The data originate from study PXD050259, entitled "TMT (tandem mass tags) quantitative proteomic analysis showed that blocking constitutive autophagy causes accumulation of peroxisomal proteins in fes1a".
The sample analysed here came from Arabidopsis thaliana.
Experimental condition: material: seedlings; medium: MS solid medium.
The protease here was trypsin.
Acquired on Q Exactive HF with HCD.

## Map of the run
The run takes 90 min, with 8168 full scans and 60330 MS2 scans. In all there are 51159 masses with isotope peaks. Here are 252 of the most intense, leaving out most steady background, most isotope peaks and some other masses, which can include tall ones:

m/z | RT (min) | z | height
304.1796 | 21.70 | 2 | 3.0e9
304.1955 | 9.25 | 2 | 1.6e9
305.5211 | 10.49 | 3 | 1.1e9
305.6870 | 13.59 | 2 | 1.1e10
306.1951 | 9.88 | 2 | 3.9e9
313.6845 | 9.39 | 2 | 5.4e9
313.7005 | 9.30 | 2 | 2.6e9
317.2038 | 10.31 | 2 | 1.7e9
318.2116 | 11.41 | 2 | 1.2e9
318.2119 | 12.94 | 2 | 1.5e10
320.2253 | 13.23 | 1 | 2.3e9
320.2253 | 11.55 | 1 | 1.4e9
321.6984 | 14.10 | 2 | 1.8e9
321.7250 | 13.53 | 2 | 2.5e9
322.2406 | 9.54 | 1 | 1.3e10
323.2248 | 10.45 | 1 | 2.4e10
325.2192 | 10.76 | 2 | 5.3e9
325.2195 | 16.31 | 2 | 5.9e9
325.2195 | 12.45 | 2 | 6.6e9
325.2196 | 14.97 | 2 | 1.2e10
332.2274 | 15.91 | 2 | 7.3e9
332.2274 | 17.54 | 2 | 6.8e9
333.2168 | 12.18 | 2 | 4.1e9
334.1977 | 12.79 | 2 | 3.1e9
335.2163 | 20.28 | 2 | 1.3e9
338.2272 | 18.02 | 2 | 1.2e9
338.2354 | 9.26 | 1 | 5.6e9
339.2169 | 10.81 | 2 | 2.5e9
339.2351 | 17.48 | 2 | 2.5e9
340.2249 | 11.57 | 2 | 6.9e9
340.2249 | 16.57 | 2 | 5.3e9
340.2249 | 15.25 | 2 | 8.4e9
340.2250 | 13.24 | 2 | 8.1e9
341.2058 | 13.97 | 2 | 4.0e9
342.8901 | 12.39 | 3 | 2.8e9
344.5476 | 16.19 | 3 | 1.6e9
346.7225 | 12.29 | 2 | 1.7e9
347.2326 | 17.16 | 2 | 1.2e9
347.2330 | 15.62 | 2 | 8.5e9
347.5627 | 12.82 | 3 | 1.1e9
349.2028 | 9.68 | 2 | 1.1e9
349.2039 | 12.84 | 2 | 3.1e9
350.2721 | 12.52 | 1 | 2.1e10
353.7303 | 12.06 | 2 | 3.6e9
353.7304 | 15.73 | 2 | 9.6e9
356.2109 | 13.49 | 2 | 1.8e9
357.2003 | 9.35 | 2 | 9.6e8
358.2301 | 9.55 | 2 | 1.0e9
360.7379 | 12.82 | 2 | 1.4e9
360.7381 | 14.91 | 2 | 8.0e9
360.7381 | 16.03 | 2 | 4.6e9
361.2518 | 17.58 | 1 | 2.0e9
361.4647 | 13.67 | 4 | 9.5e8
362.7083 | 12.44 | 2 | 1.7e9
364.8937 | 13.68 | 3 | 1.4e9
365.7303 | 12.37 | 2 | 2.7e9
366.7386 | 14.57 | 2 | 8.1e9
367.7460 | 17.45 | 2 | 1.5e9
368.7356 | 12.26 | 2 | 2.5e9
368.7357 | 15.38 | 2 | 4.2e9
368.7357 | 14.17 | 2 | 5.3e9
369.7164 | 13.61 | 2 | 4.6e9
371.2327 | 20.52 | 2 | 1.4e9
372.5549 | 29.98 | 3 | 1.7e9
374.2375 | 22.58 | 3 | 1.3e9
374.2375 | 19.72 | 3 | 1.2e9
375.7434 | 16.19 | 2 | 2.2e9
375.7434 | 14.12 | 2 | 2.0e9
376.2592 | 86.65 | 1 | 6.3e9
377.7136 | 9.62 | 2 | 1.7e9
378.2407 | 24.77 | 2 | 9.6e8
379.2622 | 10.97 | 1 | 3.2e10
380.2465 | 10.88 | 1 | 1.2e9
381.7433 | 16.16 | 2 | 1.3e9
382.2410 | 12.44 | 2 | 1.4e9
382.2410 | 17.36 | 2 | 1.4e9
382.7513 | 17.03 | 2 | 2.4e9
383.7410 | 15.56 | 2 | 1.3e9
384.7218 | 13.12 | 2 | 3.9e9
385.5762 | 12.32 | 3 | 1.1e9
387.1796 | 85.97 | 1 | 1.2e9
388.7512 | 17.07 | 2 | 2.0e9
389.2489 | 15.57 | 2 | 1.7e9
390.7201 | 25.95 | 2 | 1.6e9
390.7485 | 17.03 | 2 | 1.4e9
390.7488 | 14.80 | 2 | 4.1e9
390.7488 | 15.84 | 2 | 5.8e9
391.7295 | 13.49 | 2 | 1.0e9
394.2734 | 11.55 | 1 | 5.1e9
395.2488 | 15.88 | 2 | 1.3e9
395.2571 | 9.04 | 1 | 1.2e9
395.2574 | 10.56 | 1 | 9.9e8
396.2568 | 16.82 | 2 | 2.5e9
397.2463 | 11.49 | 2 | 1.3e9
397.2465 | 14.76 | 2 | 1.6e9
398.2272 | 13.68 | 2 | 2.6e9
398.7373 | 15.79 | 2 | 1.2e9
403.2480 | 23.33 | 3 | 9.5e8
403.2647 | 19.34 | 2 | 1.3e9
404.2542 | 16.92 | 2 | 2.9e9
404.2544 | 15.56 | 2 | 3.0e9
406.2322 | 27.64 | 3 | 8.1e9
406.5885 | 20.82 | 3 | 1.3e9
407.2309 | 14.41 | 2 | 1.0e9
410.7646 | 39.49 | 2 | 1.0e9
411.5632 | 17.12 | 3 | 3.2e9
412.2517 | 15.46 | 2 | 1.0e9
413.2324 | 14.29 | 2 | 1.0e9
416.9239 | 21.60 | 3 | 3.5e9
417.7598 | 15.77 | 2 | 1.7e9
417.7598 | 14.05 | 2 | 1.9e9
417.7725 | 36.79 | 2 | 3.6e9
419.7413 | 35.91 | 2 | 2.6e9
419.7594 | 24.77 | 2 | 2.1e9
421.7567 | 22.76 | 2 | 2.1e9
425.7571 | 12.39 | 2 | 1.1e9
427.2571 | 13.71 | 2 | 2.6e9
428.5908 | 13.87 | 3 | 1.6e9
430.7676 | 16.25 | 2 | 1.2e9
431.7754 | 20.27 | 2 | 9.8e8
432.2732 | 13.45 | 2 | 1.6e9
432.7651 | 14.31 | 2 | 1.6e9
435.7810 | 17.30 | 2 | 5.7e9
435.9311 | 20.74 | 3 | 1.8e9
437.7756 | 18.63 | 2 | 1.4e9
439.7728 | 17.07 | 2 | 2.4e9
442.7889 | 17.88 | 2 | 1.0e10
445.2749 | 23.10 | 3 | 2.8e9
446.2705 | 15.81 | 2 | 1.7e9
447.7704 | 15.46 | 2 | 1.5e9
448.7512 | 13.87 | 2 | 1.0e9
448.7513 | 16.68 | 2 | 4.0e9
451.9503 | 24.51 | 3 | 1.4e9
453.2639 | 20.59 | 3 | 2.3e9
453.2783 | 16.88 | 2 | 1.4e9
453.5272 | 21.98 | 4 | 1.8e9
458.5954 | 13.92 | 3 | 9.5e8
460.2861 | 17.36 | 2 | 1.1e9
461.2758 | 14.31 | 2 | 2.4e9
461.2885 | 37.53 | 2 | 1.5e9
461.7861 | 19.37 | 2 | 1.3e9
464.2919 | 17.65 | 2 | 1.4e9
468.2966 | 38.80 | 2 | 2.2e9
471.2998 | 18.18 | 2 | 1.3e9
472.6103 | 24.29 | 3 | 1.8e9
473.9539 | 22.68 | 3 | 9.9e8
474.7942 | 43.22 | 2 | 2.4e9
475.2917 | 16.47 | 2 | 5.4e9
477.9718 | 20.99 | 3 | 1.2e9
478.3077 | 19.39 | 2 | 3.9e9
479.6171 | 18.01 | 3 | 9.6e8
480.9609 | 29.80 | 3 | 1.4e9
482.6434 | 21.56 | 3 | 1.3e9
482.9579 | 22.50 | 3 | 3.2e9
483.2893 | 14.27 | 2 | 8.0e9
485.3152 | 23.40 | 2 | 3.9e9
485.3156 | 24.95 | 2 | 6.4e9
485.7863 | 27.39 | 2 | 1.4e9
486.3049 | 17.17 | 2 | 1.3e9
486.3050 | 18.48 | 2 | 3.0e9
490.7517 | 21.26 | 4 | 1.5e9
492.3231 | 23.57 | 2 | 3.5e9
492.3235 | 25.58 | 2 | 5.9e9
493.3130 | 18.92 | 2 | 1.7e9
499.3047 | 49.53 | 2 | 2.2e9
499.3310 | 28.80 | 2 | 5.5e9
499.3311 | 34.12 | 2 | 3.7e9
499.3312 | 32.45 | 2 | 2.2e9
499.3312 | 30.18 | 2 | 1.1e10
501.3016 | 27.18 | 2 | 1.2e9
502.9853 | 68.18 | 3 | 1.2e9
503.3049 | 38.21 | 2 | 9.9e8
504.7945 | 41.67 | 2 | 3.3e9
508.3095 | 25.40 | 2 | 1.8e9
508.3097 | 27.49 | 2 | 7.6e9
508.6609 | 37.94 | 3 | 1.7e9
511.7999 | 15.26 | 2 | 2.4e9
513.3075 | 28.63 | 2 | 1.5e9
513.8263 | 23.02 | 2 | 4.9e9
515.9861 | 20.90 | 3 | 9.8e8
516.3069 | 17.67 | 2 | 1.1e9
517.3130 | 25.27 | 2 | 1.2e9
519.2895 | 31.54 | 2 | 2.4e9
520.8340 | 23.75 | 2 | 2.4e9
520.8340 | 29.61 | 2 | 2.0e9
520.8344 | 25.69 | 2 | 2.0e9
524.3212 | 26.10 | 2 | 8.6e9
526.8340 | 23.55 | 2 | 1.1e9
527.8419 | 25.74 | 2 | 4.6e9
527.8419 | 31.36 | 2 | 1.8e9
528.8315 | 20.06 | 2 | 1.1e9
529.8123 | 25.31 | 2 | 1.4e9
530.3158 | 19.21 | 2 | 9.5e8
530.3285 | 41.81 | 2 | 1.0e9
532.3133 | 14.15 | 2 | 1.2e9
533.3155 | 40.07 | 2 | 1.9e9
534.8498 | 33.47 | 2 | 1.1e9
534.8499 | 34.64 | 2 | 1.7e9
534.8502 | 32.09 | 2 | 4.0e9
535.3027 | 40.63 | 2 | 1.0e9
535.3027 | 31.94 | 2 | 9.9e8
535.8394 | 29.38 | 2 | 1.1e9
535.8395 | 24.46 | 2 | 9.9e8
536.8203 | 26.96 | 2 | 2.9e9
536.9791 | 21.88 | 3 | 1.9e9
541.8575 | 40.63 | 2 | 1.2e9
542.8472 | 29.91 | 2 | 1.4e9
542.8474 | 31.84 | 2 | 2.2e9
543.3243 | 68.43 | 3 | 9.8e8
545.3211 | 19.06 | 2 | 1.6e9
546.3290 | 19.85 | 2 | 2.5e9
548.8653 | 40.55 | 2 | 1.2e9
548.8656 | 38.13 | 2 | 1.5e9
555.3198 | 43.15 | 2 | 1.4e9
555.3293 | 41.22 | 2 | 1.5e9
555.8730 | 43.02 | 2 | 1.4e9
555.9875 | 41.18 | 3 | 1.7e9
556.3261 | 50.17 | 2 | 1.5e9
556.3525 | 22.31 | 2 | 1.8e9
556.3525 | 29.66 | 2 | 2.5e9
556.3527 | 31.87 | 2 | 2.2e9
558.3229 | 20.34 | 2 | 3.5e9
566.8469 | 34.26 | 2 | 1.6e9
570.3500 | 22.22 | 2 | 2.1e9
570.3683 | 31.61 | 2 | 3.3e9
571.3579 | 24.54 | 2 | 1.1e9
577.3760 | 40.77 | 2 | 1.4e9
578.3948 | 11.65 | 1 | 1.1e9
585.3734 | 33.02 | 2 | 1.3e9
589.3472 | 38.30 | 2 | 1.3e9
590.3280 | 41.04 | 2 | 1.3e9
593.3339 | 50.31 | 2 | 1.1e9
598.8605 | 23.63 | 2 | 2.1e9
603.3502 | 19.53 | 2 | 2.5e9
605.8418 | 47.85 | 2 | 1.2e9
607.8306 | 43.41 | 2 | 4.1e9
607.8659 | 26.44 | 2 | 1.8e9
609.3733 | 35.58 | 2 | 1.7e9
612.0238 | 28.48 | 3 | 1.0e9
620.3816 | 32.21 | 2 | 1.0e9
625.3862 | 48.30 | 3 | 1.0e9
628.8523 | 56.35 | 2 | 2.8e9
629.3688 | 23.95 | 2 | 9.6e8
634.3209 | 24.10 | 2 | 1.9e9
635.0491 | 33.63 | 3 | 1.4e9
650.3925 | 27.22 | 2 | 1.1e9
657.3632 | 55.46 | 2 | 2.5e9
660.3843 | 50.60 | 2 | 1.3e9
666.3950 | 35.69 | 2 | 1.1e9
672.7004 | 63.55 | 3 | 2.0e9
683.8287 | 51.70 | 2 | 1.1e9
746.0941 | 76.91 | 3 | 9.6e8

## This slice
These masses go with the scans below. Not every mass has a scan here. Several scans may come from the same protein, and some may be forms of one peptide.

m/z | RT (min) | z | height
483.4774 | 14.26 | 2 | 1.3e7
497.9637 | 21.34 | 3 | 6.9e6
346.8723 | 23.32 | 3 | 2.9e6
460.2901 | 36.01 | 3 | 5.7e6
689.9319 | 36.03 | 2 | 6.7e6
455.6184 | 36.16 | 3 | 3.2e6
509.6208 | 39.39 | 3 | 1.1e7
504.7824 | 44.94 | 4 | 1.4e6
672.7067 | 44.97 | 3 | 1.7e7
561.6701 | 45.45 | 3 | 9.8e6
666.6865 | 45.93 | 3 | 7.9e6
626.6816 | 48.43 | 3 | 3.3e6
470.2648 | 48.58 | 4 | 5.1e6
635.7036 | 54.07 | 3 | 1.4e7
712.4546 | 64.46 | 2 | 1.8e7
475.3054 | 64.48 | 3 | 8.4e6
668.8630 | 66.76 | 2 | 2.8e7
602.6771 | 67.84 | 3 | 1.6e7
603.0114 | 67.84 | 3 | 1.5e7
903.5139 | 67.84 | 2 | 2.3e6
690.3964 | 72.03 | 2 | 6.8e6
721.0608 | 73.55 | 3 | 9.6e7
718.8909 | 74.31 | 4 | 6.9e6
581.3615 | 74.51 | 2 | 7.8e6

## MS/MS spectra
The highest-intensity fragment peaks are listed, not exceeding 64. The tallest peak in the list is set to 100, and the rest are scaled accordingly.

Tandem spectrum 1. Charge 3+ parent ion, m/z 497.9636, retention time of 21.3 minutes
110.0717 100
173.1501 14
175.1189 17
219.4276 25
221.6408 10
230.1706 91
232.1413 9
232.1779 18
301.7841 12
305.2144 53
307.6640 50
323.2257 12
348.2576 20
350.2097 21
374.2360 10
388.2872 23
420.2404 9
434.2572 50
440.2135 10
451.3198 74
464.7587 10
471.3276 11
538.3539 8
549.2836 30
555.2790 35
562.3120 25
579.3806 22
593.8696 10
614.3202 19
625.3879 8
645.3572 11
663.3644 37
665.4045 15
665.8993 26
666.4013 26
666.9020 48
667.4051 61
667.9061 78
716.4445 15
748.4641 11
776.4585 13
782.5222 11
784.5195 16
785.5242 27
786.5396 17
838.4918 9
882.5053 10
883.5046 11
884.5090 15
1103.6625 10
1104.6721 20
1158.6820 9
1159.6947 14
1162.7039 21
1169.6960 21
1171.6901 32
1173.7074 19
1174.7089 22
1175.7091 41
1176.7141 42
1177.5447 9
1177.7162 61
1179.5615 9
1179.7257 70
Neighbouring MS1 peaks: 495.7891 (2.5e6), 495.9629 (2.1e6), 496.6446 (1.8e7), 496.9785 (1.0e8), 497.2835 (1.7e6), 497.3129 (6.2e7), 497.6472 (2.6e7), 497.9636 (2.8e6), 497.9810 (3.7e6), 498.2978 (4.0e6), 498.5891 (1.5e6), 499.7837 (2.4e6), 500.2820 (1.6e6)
Candidate: (tmtpro)-EQTIHQK(tmtpro)
Match probability: 0.99
Source protein: Protein MULTIPLE CHLOROPLAST DIVISION SITE 1 (MCD1, Q8GWA7)
What each peak is:
110.0717: imm. H
451.3198: y1
305.2144: intact tag
434.2572: b1
663.3644: b3
562.3120: b2
579.3806: y2
350.2097: y3-17^2+
716.4445: y3
776.4585: b4
645.3572: b3-18

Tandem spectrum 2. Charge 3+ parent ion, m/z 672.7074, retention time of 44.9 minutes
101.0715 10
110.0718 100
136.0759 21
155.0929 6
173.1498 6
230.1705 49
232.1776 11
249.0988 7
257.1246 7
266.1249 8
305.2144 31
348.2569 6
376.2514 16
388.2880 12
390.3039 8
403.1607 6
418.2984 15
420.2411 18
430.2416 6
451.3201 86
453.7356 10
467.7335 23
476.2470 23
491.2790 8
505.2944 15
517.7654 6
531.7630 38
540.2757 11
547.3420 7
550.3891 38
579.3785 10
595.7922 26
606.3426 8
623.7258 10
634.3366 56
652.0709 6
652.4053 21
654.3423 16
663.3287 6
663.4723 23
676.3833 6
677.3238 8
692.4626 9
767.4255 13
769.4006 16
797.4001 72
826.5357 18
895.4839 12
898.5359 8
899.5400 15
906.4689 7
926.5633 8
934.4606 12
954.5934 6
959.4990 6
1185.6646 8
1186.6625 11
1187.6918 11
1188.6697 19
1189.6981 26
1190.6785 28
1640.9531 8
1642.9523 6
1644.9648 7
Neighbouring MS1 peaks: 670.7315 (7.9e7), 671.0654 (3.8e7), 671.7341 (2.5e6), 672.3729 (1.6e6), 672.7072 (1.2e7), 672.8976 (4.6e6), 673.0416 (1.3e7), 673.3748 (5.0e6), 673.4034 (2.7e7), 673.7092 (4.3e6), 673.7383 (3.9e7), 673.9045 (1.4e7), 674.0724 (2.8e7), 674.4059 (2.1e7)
Candidate: (tmtpro)-AEEYHQQYLVK(tmtpro)
Match probability: 0.99
Source protein: Peptide methionine sulfoxide reductase A2 (MRSA2, Q9LY15)
What each peak is:
110.0718: imm. H
451.3201: y1
797.4001: b4
634.3366: b3
550.3891: y2
531.7630: b6^2+
305.2144: intact tag
595.7922: b7^2+
467.7335: b5^2+
663.4723: y3
136.0759: imm. Y
826.5357: y4
769.4006: a4
376.2514: b1
505.2944: b2
934.4606: b5
101.0715: imm. Q
606.3426: a3
677.3238: b8^2+
266.1249: internal HQ
906.4689: a5
257.1246: internal QQ
954.5934: y5
348.2569: a1

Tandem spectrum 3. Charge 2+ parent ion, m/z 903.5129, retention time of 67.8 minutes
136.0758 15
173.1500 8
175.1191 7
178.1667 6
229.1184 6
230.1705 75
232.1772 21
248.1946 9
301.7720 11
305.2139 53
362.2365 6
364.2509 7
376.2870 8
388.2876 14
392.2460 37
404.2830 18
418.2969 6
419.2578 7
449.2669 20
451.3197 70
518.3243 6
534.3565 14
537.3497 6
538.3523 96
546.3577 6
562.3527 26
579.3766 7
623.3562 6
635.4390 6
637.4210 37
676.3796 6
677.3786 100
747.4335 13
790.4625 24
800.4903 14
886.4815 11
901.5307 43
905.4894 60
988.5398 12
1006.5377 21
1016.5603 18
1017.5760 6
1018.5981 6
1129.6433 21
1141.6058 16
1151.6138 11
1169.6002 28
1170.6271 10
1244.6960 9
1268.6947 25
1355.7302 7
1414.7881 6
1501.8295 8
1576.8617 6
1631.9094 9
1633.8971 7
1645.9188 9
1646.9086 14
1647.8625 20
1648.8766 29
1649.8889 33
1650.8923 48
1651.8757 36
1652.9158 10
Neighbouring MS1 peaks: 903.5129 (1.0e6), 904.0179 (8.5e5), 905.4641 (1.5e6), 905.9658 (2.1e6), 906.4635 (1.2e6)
Candidate: (tmtpro)-SGLDIDTYVSK(tmtpro)
Match probability: 0.99
Source protein: hypothetical protein (AT9943_LOCUS13494, A0A7G2EWY9)
What each peak is:
677.3786: b4
538.3523: y2
451.3197: y1
905.4894: b6
305.2139: intact tag
901.5307: y5
392.2460: b1
637.4210: y3
1169.6002: b8
562.3527: b3
790.4625: b5
1006.5377: b7
1129.6433: y7
449.2669: b2
1016.5603: y6
1141.6058: a8
136.0758: imm. Y
534.3565: a3
800.4903: y4
364.2509: a1
229.1184: internal LD

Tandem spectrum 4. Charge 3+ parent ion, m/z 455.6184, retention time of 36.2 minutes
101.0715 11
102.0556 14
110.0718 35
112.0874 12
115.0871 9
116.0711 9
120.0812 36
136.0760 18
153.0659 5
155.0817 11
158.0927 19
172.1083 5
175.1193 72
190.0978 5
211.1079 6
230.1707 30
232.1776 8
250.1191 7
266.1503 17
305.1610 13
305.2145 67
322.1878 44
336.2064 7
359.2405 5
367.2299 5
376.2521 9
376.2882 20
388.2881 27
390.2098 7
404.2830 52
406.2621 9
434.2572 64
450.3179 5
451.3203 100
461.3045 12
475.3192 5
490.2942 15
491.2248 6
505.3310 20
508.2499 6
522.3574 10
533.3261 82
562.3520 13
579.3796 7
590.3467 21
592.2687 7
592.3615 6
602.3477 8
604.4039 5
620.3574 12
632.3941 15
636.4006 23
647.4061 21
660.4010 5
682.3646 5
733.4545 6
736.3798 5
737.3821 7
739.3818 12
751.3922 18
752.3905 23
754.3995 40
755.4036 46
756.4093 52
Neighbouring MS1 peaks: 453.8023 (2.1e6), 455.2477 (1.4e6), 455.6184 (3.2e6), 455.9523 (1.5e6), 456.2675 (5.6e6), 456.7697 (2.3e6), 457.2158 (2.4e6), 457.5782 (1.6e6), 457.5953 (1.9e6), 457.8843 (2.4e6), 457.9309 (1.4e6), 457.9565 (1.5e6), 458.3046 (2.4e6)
Candidate: (tmtpro)-EVVPGQK(tmtpro)
Match probability: 0.95
Source protein: HGL1 (AXX17_At3g25510, A0A178VA43)
What each peak is:
451.3203: y1
533.3261: b2
305.2145: intact tag
434.2572: b1
636.4006: y3
505.3310: a2
632.3941: b3
102.0556: imm. E
562.3520: y2-17
101.0715: imm. Q
406.2621: a1
579.3796: y2
733.4545: y4
367.2299: y4^2+
604.4039: a3

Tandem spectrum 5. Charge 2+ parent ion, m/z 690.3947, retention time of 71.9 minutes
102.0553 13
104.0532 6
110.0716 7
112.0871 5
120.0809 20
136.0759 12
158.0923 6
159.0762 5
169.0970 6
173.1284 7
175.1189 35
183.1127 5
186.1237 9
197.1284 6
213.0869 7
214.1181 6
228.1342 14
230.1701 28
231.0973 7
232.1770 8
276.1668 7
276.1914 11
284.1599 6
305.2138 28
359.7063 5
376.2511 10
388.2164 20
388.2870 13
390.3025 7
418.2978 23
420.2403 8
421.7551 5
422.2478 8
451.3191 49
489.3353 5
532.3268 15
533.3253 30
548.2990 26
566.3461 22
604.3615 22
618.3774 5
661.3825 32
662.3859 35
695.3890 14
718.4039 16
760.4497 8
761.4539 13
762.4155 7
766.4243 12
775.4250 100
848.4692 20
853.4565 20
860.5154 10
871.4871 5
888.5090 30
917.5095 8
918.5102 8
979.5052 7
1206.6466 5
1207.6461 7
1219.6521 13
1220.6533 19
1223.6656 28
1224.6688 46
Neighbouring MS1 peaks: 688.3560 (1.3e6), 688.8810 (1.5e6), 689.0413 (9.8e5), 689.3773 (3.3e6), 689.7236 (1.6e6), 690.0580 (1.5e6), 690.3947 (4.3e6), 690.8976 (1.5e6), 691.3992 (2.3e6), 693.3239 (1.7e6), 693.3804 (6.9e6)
Candidate: (tmtpro)-ALETEMLLR
Match probability: 0.90
Source protein: Sucrose synthase 3 (SUS3, Q9M111)
What each peak is:
175.1189: y1
305.2138: intact tag
848.4692: b5
532.3268: y4
102.0553: imm. E
376.2511: b1
979.5052: b6
762.4155: y6
158.0923: y1-17
104.0532: imm. M
618.3774: b3
489.3353: b2
112.0871: imm. R-17

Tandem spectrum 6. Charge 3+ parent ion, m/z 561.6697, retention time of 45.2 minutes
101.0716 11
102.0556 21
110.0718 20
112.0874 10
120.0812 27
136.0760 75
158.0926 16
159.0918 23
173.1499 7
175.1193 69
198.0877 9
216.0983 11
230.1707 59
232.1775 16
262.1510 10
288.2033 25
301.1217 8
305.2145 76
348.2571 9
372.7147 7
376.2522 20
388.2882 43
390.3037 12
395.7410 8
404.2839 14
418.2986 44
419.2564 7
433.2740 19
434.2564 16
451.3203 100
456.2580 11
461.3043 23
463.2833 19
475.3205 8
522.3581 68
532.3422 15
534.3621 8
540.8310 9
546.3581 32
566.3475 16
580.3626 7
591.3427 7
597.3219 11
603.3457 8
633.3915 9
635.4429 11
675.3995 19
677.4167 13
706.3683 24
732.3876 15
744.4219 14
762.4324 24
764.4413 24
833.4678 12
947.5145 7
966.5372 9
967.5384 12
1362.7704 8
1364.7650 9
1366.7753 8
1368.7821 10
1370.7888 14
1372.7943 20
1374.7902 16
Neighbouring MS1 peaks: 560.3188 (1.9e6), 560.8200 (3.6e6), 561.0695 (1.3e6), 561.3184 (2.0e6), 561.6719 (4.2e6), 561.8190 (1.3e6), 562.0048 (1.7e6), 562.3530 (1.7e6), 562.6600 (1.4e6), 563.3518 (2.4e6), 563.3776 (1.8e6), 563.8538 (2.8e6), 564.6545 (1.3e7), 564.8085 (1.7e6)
Candidate: (tmtpro)-IQESANTIAK(tmtpro)
Match probability: 0.99
Source protein: Ureidoglycolate hydrolase (UAH, Q8VXY9)
What each peak is:
451.3203: y1
305.2145: intact tag
522.3581: y2
418.2986: b1
546.3581: b2
762.4324: b4
102.0556: imm. E
675.3995: b3
744.4219: b4-18
833.4678: b5
390.3037: a1
101.0716: imm. Q
635.4429: y3
947.5145: b6

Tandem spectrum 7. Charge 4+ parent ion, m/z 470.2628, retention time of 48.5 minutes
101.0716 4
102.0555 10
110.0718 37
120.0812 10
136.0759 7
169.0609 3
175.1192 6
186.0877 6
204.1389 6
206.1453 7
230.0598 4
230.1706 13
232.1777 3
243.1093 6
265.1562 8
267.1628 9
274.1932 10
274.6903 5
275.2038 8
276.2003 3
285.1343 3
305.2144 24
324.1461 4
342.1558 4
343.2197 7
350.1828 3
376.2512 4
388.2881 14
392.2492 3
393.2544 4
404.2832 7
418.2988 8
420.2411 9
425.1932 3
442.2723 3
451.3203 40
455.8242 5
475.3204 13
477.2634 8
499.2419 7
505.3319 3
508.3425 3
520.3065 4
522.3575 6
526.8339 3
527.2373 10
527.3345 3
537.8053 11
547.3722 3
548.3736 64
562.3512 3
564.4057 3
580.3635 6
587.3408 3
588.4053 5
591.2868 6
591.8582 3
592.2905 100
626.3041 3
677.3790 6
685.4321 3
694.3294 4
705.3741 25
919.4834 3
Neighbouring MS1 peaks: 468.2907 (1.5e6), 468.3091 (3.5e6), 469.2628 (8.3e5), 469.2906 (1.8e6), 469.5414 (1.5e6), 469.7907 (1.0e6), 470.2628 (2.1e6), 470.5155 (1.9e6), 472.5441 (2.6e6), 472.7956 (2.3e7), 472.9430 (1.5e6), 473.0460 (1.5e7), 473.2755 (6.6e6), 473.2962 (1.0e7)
Candidate: (tmtpro)-DGDIVGQGFHPK(tmtpro)
Match probability: 0.99
Source protein: Riboflavin biosynthesis protein PYRD, chloroplastic (PYRD, Q8GWP5)
What each peak is:
592.2905: b3
548.3736: y2
451.3203: y1
110.0718: imm. H
705.3741: b4
305.2144: intact tag
537.8053: y7^2+
120.0812: imm. F
420.2411: b1
477.2634: b2
343.2197: y3^2+
677.3790: a4
186.0877: internal GQ
243.1093: internal GQG
274.6903: y2^2+
342.1558: internal GFH
101.0716: imm. Q
392.2492: a1
685.4321: y3
587.3408: y8^2+
285.1343: internal FH

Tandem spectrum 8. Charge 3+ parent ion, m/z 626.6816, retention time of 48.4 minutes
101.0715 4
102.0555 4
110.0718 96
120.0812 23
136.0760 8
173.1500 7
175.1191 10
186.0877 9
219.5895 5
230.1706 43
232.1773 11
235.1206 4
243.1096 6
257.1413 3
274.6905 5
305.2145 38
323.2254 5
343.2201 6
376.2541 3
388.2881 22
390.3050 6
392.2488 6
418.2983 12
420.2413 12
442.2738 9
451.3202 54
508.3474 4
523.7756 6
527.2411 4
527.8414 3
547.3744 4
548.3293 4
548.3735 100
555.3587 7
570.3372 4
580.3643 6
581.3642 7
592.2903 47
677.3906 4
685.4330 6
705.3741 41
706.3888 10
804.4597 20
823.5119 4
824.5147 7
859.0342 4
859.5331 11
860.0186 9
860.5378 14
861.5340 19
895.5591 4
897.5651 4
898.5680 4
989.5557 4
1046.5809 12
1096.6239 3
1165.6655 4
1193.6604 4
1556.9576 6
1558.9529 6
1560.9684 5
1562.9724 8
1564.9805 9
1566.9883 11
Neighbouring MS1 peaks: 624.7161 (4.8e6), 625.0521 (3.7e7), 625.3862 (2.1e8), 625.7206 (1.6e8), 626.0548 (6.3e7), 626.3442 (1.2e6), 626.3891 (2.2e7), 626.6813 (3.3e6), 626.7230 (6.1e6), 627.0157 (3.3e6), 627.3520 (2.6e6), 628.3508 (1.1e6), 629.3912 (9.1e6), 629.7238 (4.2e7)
Same neutral mass as scan 7, at another charge and at about the same time. Recurring here: that scan's b1, b3, b4, y1, y2, y2^2+, y3 and y3^2+.
Candidate: (tmtpro)-DGDIVGQGFHPK(tmtpro)
Match probability: 0.98
Source protein: Riboflavin biosynthesis protein PYRD, chloroplastic (PYRD, Q8GWP5)
What each peak is:
548.3735: y2
110.0718: imm. H
451.3202: y1
592.2903: b3
705.3741: b4
305.2145: intact tag
120.0812: imm. F
420.2413: b1
186.0877: internal GQ
243.1096: internal GQG
392.2488: a1
343.2201: y3^2+
685.4330: y3
274.6905: y2^2+
101.0715: imm. Q
235.1206: internal HP

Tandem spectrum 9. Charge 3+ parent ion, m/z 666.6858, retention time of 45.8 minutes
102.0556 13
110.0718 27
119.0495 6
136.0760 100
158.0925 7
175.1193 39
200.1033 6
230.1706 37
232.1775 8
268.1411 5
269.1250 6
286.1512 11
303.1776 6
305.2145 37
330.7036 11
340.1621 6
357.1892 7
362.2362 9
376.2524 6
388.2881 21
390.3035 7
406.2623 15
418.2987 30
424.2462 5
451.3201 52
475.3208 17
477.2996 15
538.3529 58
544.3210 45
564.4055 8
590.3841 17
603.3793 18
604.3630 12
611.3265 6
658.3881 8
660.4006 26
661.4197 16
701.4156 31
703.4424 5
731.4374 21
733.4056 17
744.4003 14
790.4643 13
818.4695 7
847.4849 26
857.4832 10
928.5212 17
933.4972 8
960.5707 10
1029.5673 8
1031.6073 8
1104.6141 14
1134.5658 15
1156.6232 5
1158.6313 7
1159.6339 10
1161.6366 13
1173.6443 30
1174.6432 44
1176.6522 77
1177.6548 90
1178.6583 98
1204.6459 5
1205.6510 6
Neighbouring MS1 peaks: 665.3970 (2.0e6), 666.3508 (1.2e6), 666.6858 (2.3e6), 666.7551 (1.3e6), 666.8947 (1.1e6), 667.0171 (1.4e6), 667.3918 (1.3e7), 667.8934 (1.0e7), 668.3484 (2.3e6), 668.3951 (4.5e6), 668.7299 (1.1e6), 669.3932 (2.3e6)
Candidate: (tmtpro)-IGQGASDSGGYYSK(tmtpro)
Match probability: 0.99
Source protein: Riboflavin biosynthesis protein PYRD, chloroplastic (PYRD, Q8GWP5)
What each peak is:
136.0760: imm. Y
538.3529: y2
451.3201: y1
305.2145: intact tag
701.4156: y3
418.2987: b1
660.4006: b4
731.4374: b5
603.3793: b3
475.3208: b2
1134.5658: b10
933.4972: b7
818.4695: b6
390.3035: a1
703.4424: a5

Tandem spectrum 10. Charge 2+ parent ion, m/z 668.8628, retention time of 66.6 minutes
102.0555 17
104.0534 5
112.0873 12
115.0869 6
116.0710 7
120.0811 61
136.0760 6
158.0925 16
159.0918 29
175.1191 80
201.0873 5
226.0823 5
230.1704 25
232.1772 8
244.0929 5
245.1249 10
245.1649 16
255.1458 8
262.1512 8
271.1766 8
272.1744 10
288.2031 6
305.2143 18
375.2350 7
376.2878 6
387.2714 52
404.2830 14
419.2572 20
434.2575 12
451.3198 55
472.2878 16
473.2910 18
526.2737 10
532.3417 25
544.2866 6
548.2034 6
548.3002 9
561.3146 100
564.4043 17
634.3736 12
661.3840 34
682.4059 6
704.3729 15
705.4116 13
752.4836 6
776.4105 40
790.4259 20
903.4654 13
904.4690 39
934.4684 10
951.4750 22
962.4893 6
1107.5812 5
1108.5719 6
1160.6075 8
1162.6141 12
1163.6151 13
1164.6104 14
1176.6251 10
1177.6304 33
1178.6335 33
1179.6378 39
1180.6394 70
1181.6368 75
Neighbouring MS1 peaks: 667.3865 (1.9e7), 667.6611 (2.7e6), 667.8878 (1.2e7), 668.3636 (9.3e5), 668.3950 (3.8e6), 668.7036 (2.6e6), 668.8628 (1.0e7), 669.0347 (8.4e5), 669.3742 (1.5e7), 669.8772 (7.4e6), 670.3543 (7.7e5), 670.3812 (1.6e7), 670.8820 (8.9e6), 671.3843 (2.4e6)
Candidate: (tmtpro)-ENLDWLSR
Match probability: 0.99
Source protein: 26S proteasome non-ATPase regulatory subunit 1 homolog A (RPN2A, O48844) (or a close relative)
What each peak is:
561.3146: y4
175.1191: y1
776.4105: b4
661.3840: b3
159.0918: imm. W
305.2143: intact tag
102.0555: imm. E
158.0925: y1-17
1164.6104: b7 iso2
1163.6151: b7 iso1
903.4654: y7
1162.6141: b7
112.0873: imm. R-17
434.2575: b1
245.1249: y2-17
548.3002: b2
262.1512: y2
375.2350: y3
962.4893: b5
544.2866: y4-17
Looks chimeric with: (tmtpro)-VTEAMDVLR [z=2] - y2 288.2031, y3 387.2714, b3 634.3736, y6 704.3729, b4 705.4116, y8 934.4684, b6 951.4750

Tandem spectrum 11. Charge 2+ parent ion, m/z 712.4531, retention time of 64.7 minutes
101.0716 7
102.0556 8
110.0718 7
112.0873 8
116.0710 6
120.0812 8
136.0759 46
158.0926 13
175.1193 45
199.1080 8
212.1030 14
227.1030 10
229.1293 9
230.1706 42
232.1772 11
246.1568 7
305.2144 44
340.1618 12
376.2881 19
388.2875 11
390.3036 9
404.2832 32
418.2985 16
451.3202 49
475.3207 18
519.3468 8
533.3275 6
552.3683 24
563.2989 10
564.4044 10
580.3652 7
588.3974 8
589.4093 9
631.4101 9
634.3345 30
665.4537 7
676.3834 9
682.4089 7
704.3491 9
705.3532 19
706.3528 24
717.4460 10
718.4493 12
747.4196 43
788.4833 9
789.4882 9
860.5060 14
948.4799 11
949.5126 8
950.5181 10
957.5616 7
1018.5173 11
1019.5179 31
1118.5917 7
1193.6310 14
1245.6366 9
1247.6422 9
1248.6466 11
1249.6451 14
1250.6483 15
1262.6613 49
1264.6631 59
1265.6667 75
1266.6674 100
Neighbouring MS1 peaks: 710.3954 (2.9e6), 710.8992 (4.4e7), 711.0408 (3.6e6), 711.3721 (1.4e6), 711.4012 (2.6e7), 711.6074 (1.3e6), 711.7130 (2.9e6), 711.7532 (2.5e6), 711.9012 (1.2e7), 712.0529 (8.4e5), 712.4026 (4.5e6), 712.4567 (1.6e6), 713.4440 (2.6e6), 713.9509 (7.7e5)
Candidate: (tmtpro)-LEEAIIK(tmtpro)
Match probability: 0.80
Alternatives: (tmtpro)-VDLDLIK(tmtpro) (prob. 0.10); other (prob. 0.10)
Source protein: 26S proteasome non-ATPase regulatory subunit 1 homolog A (RPN2A, O48844) (or a close relative), if the peptide is right
What each peak is, taking the likeliest candidate:
451.3202: y1
305.2144: intact tag
747.4196: b4
418.2985: b1
860.5060: b5
564.4044: y2
676.3834: b3
390.3036: a1
519.3468: a2
102.0556: imm. E

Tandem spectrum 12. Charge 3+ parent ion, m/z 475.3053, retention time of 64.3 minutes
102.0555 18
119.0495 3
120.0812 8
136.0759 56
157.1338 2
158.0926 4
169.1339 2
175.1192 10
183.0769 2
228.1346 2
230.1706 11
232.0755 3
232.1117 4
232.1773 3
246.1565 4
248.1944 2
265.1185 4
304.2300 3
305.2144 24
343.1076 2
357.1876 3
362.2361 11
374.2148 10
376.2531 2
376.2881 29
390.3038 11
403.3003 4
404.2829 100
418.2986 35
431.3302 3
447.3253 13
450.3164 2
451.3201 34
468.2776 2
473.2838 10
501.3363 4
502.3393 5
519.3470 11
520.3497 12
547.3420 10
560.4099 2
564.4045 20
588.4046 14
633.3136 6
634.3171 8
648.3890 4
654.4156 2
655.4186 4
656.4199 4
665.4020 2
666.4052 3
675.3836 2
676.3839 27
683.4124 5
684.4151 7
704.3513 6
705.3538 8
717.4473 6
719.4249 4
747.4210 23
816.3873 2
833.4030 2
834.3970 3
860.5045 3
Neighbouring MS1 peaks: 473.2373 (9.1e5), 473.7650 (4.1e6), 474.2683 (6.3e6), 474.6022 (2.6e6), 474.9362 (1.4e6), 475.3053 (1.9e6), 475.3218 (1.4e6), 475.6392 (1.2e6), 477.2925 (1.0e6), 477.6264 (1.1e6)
Candidate: (tmtpro)-LEEAIIK(tmtpro)
Match probability: 0.95
Source protein: 26S proteasome non-ATPase regulatory subunit 1 homolog A (RPN2A, O48844) (or a close relative)
What each peak is:
418.2986: b1
451.3201: y1
676.3839: b3
305.2144: intact tag
747.4210: b4
564.4045: y2
102.0555: imm. E
390.3038: a1
519.3470: a2
547.3420: b2
648.3890: a3
719.4249: a4
860.5045: b5
Looks chimeric with: (tmtpro)-VALEAC(cam)VQAR [z=3] - y1 175.1192, y2 246.1565, y3 374.2148, y4 473.2838, b3 588.4046, y5 633.3136, y6 704.3513, b4 717.4473

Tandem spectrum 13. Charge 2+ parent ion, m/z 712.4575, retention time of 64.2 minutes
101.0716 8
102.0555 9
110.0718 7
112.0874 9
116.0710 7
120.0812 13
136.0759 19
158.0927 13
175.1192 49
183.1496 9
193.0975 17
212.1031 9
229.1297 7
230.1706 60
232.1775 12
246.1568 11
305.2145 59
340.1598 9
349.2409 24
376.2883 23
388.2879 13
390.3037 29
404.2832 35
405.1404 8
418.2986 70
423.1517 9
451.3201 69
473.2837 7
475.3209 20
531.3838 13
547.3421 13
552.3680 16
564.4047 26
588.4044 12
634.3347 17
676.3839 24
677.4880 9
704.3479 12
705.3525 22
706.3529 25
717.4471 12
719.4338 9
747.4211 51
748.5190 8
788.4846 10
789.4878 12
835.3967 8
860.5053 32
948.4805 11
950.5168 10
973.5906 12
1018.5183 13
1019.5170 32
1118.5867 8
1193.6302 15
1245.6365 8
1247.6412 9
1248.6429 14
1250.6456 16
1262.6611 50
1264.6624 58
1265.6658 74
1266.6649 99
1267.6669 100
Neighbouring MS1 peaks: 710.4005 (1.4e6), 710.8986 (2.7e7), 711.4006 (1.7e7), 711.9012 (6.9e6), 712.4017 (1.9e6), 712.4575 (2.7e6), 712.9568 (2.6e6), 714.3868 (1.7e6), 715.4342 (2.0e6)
The same neutral mass as scan 12, at another charge and at about the same time. The peaks in common include scan 12's b1, b2, b3, b4, b5, y1 and y2.
Candidate: (tmtpro)-LEEAIIK(tmtpro)
Match probability: 0.95
Source protein: 26S proteasome non-ATPase regulatory subunit 1 homolog A (RPN2A, O48844) (or a close relative)
What each peak is:
418.2986: b1
451.3201: y1
305.2145: intact tag
747.4211: b4
860.5053: b5
390.3037: a1
564.4047: y2
676.3839: b3
547.3421: b2
973.5906: b6
102.0555: imm. E
677.4880: y3
748.5190: y4
Looks chimeric with: (tmtpro)-VALEAC(cam)VQAR [z=2] - y1 175.1192, y2 246.1568, y4 473.2837, b2 475.3209, b3 588.4044, y6 704.3479, b4 717.4471, b5 788.4846

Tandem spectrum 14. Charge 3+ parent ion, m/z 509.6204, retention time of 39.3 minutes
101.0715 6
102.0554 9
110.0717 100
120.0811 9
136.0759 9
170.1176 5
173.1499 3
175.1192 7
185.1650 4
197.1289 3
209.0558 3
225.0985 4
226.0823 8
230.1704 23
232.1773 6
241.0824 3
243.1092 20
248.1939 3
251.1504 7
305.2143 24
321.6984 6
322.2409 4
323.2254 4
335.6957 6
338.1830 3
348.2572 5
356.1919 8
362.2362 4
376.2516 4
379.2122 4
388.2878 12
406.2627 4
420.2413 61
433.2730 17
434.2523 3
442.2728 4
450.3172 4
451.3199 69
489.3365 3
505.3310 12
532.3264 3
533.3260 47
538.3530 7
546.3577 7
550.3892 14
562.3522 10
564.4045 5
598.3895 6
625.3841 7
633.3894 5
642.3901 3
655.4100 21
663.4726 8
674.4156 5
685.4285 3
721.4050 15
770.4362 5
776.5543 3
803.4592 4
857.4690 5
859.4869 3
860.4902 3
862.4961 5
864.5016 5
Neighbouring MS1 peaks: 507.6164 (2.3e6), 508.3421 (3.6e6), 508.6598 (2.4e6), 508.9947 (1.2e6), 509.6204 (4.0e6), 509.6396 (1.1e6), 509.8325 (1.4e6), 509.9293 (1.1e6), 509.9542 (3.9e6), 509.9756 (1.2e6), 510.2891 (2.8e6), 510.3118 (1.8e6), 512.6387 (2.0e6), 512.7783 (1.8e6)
Candidate: (tmtpro)-DLHSN(deam)GFK(tmtpro)
Match probability: 0.99
Source protein: HGL1 (AXX17_At3g25510, A0A178VA43)
What each peak is:
110.0717: imm. H
451.3199: y1
420.2413: b1
533.3260: b2
305.2143: intact tag
655.4100: y3
505.3310: a2
120.0811: imm. F
251.1504: internal LH
335.6957: b3^2+
598.3895: y2
857.4690: y5
770.4362: y4
225.0985: internal HS
379.2122: b4^2+
642.3901: a3
338.1830: internal LHS

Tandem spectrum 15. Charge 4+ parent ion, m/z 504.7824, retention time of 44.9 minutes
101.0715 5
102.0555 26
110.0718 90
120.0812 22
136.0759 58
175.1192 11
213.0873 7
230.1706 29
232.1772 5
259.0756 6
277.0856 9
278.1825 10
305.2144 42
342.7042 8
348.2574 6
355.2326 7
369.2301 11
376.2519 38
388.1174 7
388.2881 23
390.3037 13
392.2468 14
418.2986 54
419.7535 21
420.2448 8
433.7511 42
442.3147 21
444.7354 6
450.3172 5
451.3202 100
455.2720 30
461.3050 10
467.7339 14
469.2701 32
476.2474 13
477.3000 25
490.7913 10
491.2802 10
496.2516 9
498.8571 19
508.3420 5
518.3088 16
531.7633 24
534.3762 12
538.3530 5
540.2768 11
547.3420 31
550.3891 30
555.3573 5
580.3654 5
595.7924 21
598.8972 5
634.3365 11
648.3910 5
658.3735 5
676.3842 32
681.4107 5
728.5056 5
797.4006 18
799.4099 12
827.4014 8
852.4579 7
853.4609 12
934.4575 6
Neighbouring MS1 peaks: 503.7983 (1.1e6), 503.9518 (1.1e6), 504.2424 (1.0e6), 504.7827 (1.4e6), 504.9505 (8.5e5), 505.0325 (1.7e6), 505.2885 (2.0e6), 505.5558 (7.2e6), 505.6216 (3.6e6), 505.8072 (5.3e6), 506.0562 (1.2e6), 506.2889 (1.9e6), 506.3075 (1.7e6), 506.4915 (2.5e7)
Same neutral mass as scan 2, in a different charge state and at about the same time. Recurring here: scan 2's b3, b4, b5, b5^2+, b6^2+, b7^2+, y1 and y2.
Candidate: (tmtpro)-AEEYHQQYLVK(tmtpro)
Match probability: 0.99
Source protein: Peptide methionine sulfoxide reductase A2 (MRSA2, Q9LY15)
What each peak is:
451.3202: y1
110.0718: imm. H
136.0759: imm. Y
305.2144: intact tag
376.2519: b1
550.3891: y2
102.0555: imm. E
477.3000: a2
531.7633: b6^2+
595.7924: b7^2+
797.4006: b4
467.7339: b5^2+
634.3365: b3
934.4575: b5
348.2574: a1
101.0715: imm. Q

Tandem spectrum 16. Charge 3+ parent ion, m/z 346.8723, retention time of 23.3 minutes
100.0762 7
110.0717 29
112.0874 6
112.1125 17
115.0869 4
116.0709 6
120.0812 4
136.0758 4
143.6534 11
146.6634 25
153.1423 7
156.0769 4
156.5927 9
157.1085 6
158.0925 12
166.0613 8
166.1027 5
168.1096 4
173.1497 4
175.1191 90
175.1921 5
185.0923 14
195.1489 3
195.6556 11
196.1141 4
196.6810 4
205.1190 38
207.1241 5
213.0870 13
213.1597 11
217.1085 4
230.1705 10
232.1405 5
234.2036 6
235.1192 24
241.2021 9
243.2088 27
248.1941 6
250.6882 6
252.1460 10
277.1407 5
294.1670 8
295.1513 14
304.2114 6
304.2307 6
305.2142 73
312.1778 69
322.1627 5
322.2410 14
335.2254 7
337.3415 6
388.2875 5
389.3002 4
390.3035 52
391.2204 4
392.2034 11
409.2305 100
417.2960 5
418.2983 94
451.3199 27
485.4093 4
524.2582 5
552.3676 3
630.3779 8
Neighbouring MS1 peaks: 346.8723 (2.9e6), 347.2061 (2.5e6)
Candidate: (tmtpro)-FNGLAGR
Match probability: 0.25
Alternatives: other (prob. 0.75)
Source protein: Glutamate receptor 2.8 (GLR2.8, Q9C5V5), if the peptide is right
What each peak is:
175.1191: y1
305.2142: intact tag
158.0925: y1-17
294.1670: y6^2+
112.0874: imm. R-17
157.1085: y1-18
232.1405: y2
120.0812: imm. F

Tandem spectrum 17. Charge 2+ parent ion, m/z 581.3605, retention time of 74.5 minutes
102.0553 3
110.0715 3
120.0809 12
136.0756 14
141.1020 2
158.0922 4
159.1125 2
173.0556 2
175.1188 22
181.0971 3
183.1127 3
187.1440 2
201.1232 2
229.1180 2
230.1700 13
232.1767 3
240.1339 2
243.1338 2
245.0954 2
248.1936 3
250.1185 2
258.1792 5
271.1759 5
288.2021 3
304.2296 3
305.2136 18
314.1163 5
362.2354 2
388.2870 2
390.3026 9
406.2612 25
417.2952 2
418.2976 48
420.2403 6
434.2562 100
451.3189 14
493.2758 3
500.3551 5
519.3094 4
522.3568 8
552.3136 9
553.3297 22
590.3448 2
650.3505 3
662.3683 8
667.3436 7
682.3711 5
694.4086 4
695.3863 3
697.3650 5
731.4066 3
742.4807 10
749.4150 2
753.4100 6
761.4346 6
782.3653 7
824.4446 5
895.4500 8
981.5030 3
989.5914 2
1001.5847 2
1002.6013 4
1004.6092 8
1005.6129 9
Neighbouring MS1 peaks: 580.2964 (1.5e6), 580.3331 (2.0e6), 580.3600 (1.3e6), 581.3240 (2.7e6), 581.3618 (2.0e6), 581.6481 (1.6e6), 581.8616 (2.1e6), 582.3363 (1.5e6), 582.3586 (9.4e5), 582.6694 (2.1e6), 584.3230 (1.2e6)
Candidate: (tmtpro)-DLEVLLR
Match probability: 0.75
Alternatives: other (prob. 0.25)
Source protein: Riboflavin biosynthesis protein PYRD, chloroplastic (PYRD, Q8GWP5), if the peptide is right
What each peak is:
175.1188: y1
305.2136: intact tag
742.4807: y6
662.3683: b3
420.2403: b1
761.4346: b4
500.3551: y4
271.1759: y2-17
158.0922: y1-17
102.0553: imm. E
288.2021: y2
Looks chimeric with: (tmtpro)-DVYAAIIDEK(tmtpro) [z=3] - y1 451.3189, b2 519.3094, b3 682.3711, y3 695.3863, b4 753.4100, b5 824.4446

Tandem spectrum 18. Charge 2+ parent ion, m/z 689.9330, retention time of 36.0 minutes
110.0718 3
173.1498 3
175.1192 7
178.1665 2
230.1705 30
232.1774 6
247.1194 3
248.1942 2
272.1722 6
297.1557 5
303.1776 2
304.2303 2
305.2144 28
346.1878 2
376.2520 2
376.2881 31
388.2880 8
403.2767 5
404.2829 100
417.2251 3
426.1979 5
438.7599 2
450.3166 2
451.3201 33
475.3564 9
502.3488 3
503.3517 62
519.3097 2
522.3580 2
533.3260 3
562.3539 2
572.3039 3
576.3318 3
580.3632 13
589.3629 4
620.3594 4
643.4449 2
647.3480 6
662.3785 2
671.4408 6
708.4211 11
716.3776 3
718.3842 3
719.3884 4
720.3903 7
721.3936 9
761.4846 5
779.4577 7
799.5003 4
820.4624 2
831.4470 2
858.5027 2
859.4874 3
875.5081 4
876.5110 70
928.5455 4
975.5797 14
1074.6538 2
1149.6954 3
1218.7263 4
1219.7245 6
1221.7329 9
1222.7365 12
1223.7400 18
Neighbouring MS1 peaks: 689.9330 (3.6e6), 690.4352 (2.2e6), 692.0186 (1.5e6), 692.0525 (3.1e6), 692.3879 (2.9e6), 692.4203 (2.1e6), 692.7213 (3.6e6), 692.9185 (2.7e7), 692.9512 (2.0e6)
Candidate: (tmtpro)-VVPAQEK(tmtpro)
Match probability: 0.99
Source protein: 26S proteasome non-ATPase regulatory subunit 1 homolog A (RPN2A, O48844)
What each peak is:
404.2829: b1
876.5110: y5
503.3517: b2
451.3201: y1
376.2881: a1
305.2144: intact tag
975.5797: y6
580.3632: y2
708.4211: y3
475.3564: a2
779.4577: y4
671.4408: b4
297.1557: internal PAQ
426.1979: internal PAQE
799.5003: b5
928.5455: b6
859.4874: y5-17
438.7599: y5^2+
858.5027: y5-18
562.3539: y2-18
643.4449: a4

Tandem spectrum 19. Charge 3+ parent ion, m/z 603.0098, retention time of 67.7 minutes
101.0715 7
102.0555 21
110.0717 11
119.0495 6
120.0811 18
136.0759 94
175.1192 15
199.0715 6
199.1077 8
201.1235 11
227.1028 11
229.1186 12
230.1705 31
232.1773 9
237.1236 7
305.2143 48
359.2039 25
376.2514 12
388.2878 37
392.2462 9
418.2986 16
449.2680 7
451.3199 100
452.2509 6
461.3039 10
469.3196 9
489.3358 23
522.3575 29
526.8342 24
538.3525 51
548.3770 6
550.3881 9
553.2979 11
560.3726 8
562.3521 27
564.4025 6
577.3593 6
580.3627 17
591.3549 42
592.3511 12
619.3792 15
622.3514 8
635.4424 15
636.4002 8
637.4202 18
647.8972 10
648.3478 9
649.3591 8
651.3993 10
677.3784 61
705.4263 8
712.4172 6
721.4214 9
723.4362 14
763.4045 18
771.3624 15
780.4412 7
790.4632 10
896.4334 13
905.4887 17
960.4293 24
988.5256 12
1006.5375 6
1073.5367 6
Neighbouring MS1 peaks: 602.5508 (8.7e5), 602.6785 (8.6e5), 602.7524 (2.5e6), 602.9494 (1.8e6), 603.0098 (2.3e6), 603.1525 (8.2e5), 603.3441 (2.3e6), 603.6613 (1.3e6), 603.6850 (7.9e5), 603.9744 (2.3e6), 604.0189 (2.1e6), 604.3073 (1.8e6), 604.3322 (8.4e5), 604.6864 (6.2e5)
Candidate: (tmtpro)-SGLDIDTYVSK(tmtpro) via the M+1 peak
Match probability: 0.99
Source protein: hypothetical protein (AT9943_LOCUS13494, A0A7G2EWY9)
What each peak is:
451.3199: y1
136.0759: imm. Y
677.3784: b4
538.3525: y2
305.2143: intact tag
562.3521: b3
637.4202: y3
905.4887: b6
988.5256: b7-18
790.4632: b5
392.2462: b1
449.2680: b2
1006.5375: b7

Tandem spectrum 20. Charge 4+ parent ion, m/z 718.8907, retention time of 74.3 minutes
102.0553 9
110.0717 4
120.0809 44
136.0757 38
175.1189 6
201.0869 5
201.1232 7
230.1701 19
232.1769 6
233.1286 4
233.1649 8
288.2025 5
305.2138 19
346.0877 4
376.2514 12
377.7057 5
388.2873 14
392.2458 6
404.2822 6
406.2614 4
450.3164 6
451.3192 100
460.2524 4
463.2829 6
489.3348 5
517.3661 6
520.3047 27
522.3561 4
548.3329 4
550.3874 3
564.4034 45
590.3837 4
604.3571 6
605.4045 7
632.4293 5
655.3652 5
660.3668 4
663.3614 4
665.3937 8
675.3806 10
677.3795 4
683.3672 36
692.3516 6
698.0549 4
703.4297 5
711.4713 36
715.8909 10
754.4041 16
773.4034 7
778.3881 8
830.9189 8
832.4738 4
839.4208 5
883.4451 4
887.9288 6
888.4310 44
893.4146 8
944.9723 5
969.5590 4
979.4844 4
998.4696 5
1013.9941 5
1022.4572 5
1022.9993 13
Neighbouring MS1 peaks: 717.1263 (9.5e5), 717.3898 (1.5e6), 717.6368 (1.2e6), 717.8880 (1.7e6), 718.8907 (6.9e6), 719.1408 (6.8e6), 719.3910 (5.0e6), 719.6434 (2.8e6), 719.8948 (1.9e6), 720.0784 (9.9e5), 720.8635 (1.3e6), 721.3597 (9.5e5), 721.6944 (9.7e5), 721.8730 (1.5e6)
Candidate: (tmtpro)-SAGYAEDK(tmtpro)DDDLSSVFLK(tmtpro)
Match probability: 0.99
Source protein: Ureidoglycolate hydrolase (UAH, Q8VXY9)
What each peak is:
451.3192: y1
564.4034: y2
888.4310: b11^2+
120.0809: imm. F
136.0757: imm. Y
711.4713: y3
683.3672: b4
520.3047: b3
305.2138: intact tag
754.4041: b5
1022.9993: b14-18^2+
715.8909: b8^2+
102.0553: imm. E
830.9189: b10^2+
778.3881: internal DK(tmtpro)DD
773.4034: b9^2+
201.1232: internal LS
392.2458: b1
463.2829: b2
201.0869: internal AE
944.9723: b12^2+
998.4696: b7
655.3652: y9-18^2+
883.4451: b6
677.3795: internal EDK(tmtpro)
979.4844: b13-18^2+
548.3329: internal DK(tmtpro)
346.0877: internal DDD
663.3614: internal DK(tmtpro)D

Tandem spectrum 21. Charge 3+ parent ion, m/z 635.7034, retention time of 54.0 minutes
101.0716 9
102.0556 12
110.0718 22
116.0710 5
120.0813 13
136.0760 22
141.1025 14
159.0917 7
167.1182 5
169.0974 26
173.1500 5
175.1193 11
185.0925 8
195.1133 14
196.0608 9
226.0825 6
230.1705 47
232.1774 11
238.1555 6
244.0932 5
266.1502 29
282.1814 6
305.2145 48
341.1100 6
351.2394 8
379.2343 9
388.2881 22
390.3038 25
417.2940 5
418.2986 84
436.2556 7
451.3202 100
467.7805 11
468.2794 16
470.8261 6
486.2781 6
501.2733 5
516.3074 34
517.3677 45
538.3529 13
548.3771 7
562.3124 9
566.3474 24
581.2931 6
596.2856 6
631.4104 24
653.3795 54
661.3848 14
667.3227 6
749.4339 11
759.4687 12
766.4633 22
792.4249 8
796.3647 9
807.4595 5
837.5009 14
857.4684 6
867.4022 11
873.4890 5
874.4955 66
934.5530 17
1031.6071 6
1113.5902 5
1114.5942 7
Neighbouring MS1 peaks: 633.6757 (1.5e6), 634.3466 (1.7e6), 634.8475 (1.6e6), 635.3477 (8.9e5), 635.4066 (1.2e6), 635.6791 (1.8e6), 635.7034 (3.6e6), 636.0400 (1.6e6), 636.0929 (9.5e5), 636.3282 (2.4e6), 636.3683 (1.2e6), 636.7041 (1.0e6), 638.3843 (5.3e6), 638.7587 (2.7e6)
Candidate: (tmtpro)-IVNQDPPALSDK(tmtpro)
Match probability: 0.99
Source protein: Ureidoglycolate hydrolase (UAH, Q8VXY9)
What each peak is:
451.3202: y1
418.2986: b1
874.4955: b5
653.3795: y3
305.2145: intact tag
517.3677: b2
516.3074: y7^2+
266.1502: internal PPA
169.0974: internal PA
390.3038: a1
631.4104: b3
566.3474: y2
766.4633: y4
934.5530: y6
195.1133: internal PP
141.1025: internal PA-28
837.5009: y5
759.4687: b4
749.4339: y4-17
467.7805: y6^2+
379.2343: internal PPAL
101.0716: imm. Q
581.2931: internal PPALSD
1031.6071: y7
857.4684: b5-17
282.1814: internal PAL
167.1182: internal PP-28
244.0932: internal QD

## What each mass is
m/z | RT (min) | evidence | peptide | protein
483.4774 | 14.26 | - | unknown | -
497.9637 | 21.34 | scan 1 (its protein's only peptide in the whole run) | (tmtpro)-EQTIHQK(tmtpro) | MCD1 (rests on one peptide)
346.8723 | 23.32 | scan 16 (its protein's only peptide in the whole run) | (tmtpro)-FNGLAGR (only a guess) | GLR2.8, if the peptide is right (rests on one peptide)
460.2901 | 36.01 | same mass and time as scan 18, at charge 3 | (tmtpro)-VVPAQEK(tmtpro) | RPN2A
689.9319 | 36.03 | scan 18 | (tmtpro)-VVPAQEK(tmtpro) | RPN2A
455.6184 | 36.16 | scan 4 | (tmtpro)-EVVPGQK(tmtpro) | HGL1 (A0A178VA43)
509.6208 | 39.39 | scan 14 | (tmtpro)-DLHSN(deam)GFK(tmtpro) | HGL1 (A0A178VA43)
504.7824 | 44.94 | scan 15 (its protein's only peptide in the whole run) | (tmtpro)-AEEYHQQYLVK(tmtpro) | MRSA2 (rests on one peptide)
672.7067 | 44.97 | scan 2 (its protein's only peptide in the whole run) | (tmtpro)-AEEYHQQYLVK(tmtpro) | MRSA2 (rests on one peptide)
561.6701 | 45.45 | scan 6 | (tmtpro)-IQESANTIAK(tmtpro) | UAH
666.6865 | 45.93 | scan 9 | (tmtpro)-IGQGASDSGGYYSK(tmtpro) | PYRD
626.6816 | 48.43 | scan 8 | (tmtpro)-DGDIVGQGFHPK(tmtpro) | PYRD
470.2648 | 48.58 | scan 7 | (tmtpro)-DGDIVGQGFHPK(tmtpro) | PYRD
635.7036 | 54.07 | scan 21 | (tmtpro)-IVNQDPPALSDK(tmtpro) | UAH
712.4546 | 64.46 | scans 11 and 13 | (tmtpro)-LEEAIIK(tmtpro) | RPN2A (or a close relative)
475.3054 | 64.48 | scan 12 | (tmtpro)-LEEAIIK(tmtpro) | RPN2A (or a close relative)
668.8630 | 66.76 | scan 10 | (tmtpro)-ENLDWLSR | RPN2A (or a close relative)
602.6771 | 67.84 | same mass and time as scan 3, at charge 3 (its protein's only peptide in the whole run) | (tmtpro)-SGLDIDTYVSK(tmtpro) | hypothetical protein (A0A7G2EWY9) (rests on one peptide)
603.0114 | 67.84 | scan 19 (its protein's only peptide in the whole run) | (tmtpro)-SGLDIDTYVSK(tmtpro) via the M+1 peak | hypothetical protein (A0A7G2EWY9) (rests on one peptide)
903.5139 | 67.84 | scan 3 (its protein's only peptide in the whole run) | (tmtpro)-SGLDIDTYVSK(tmtpro) | hypothetical protein (A0A7G2EWY9) (rests on one peptide)
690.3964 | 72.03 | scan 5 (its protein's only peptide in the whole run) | (tmtpro)-ALETEMLLR | SUS3 (rests on one peptide)
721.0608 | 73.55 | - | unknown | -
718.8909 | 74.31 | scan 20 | (tmtpro)-SAGYAEDK(tmtpro)DDDLSSVFLK(tmtpro) | UAH
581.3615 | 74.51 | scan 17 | (tmtpro)-DLEVLLR (uncertain) | PYRD, if the peptide is right

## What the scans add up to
- Scans 4 and 14: 2 peptides of HGL1 (AXX17_At3g25510, A0A178VA43). These scans cover residues 338-345 and 838-844 of its 1085 residues.
- Scans 6, 20 and 21: 3 peptides of Ureidoglycolate hydrolase (UAH, Q8VXY9). These scans cover residues 226-243, 367-376 and 387-398 of its 476 residues.
- Scans 7, 8 and 9: 2 peptides of Riboflavin biosynthesis protein PYRD, chloroplastic (PYRD, Q8GWP5). These scans cover residues 105-116 and 236-249 of its 426 residues. Scan 17 may belong here too.
- Scans 10, 12, 13 and 18: 3 peptides of 26S proteasome non-ATPase regulatory subunit 1 homolog A (RPN2A, O48844). These scans cover residues 167-173, 397-404 and 920-926 of its 1004 residues. 2 of the peptides could also come from a close relative. Scan 11 may belong here too.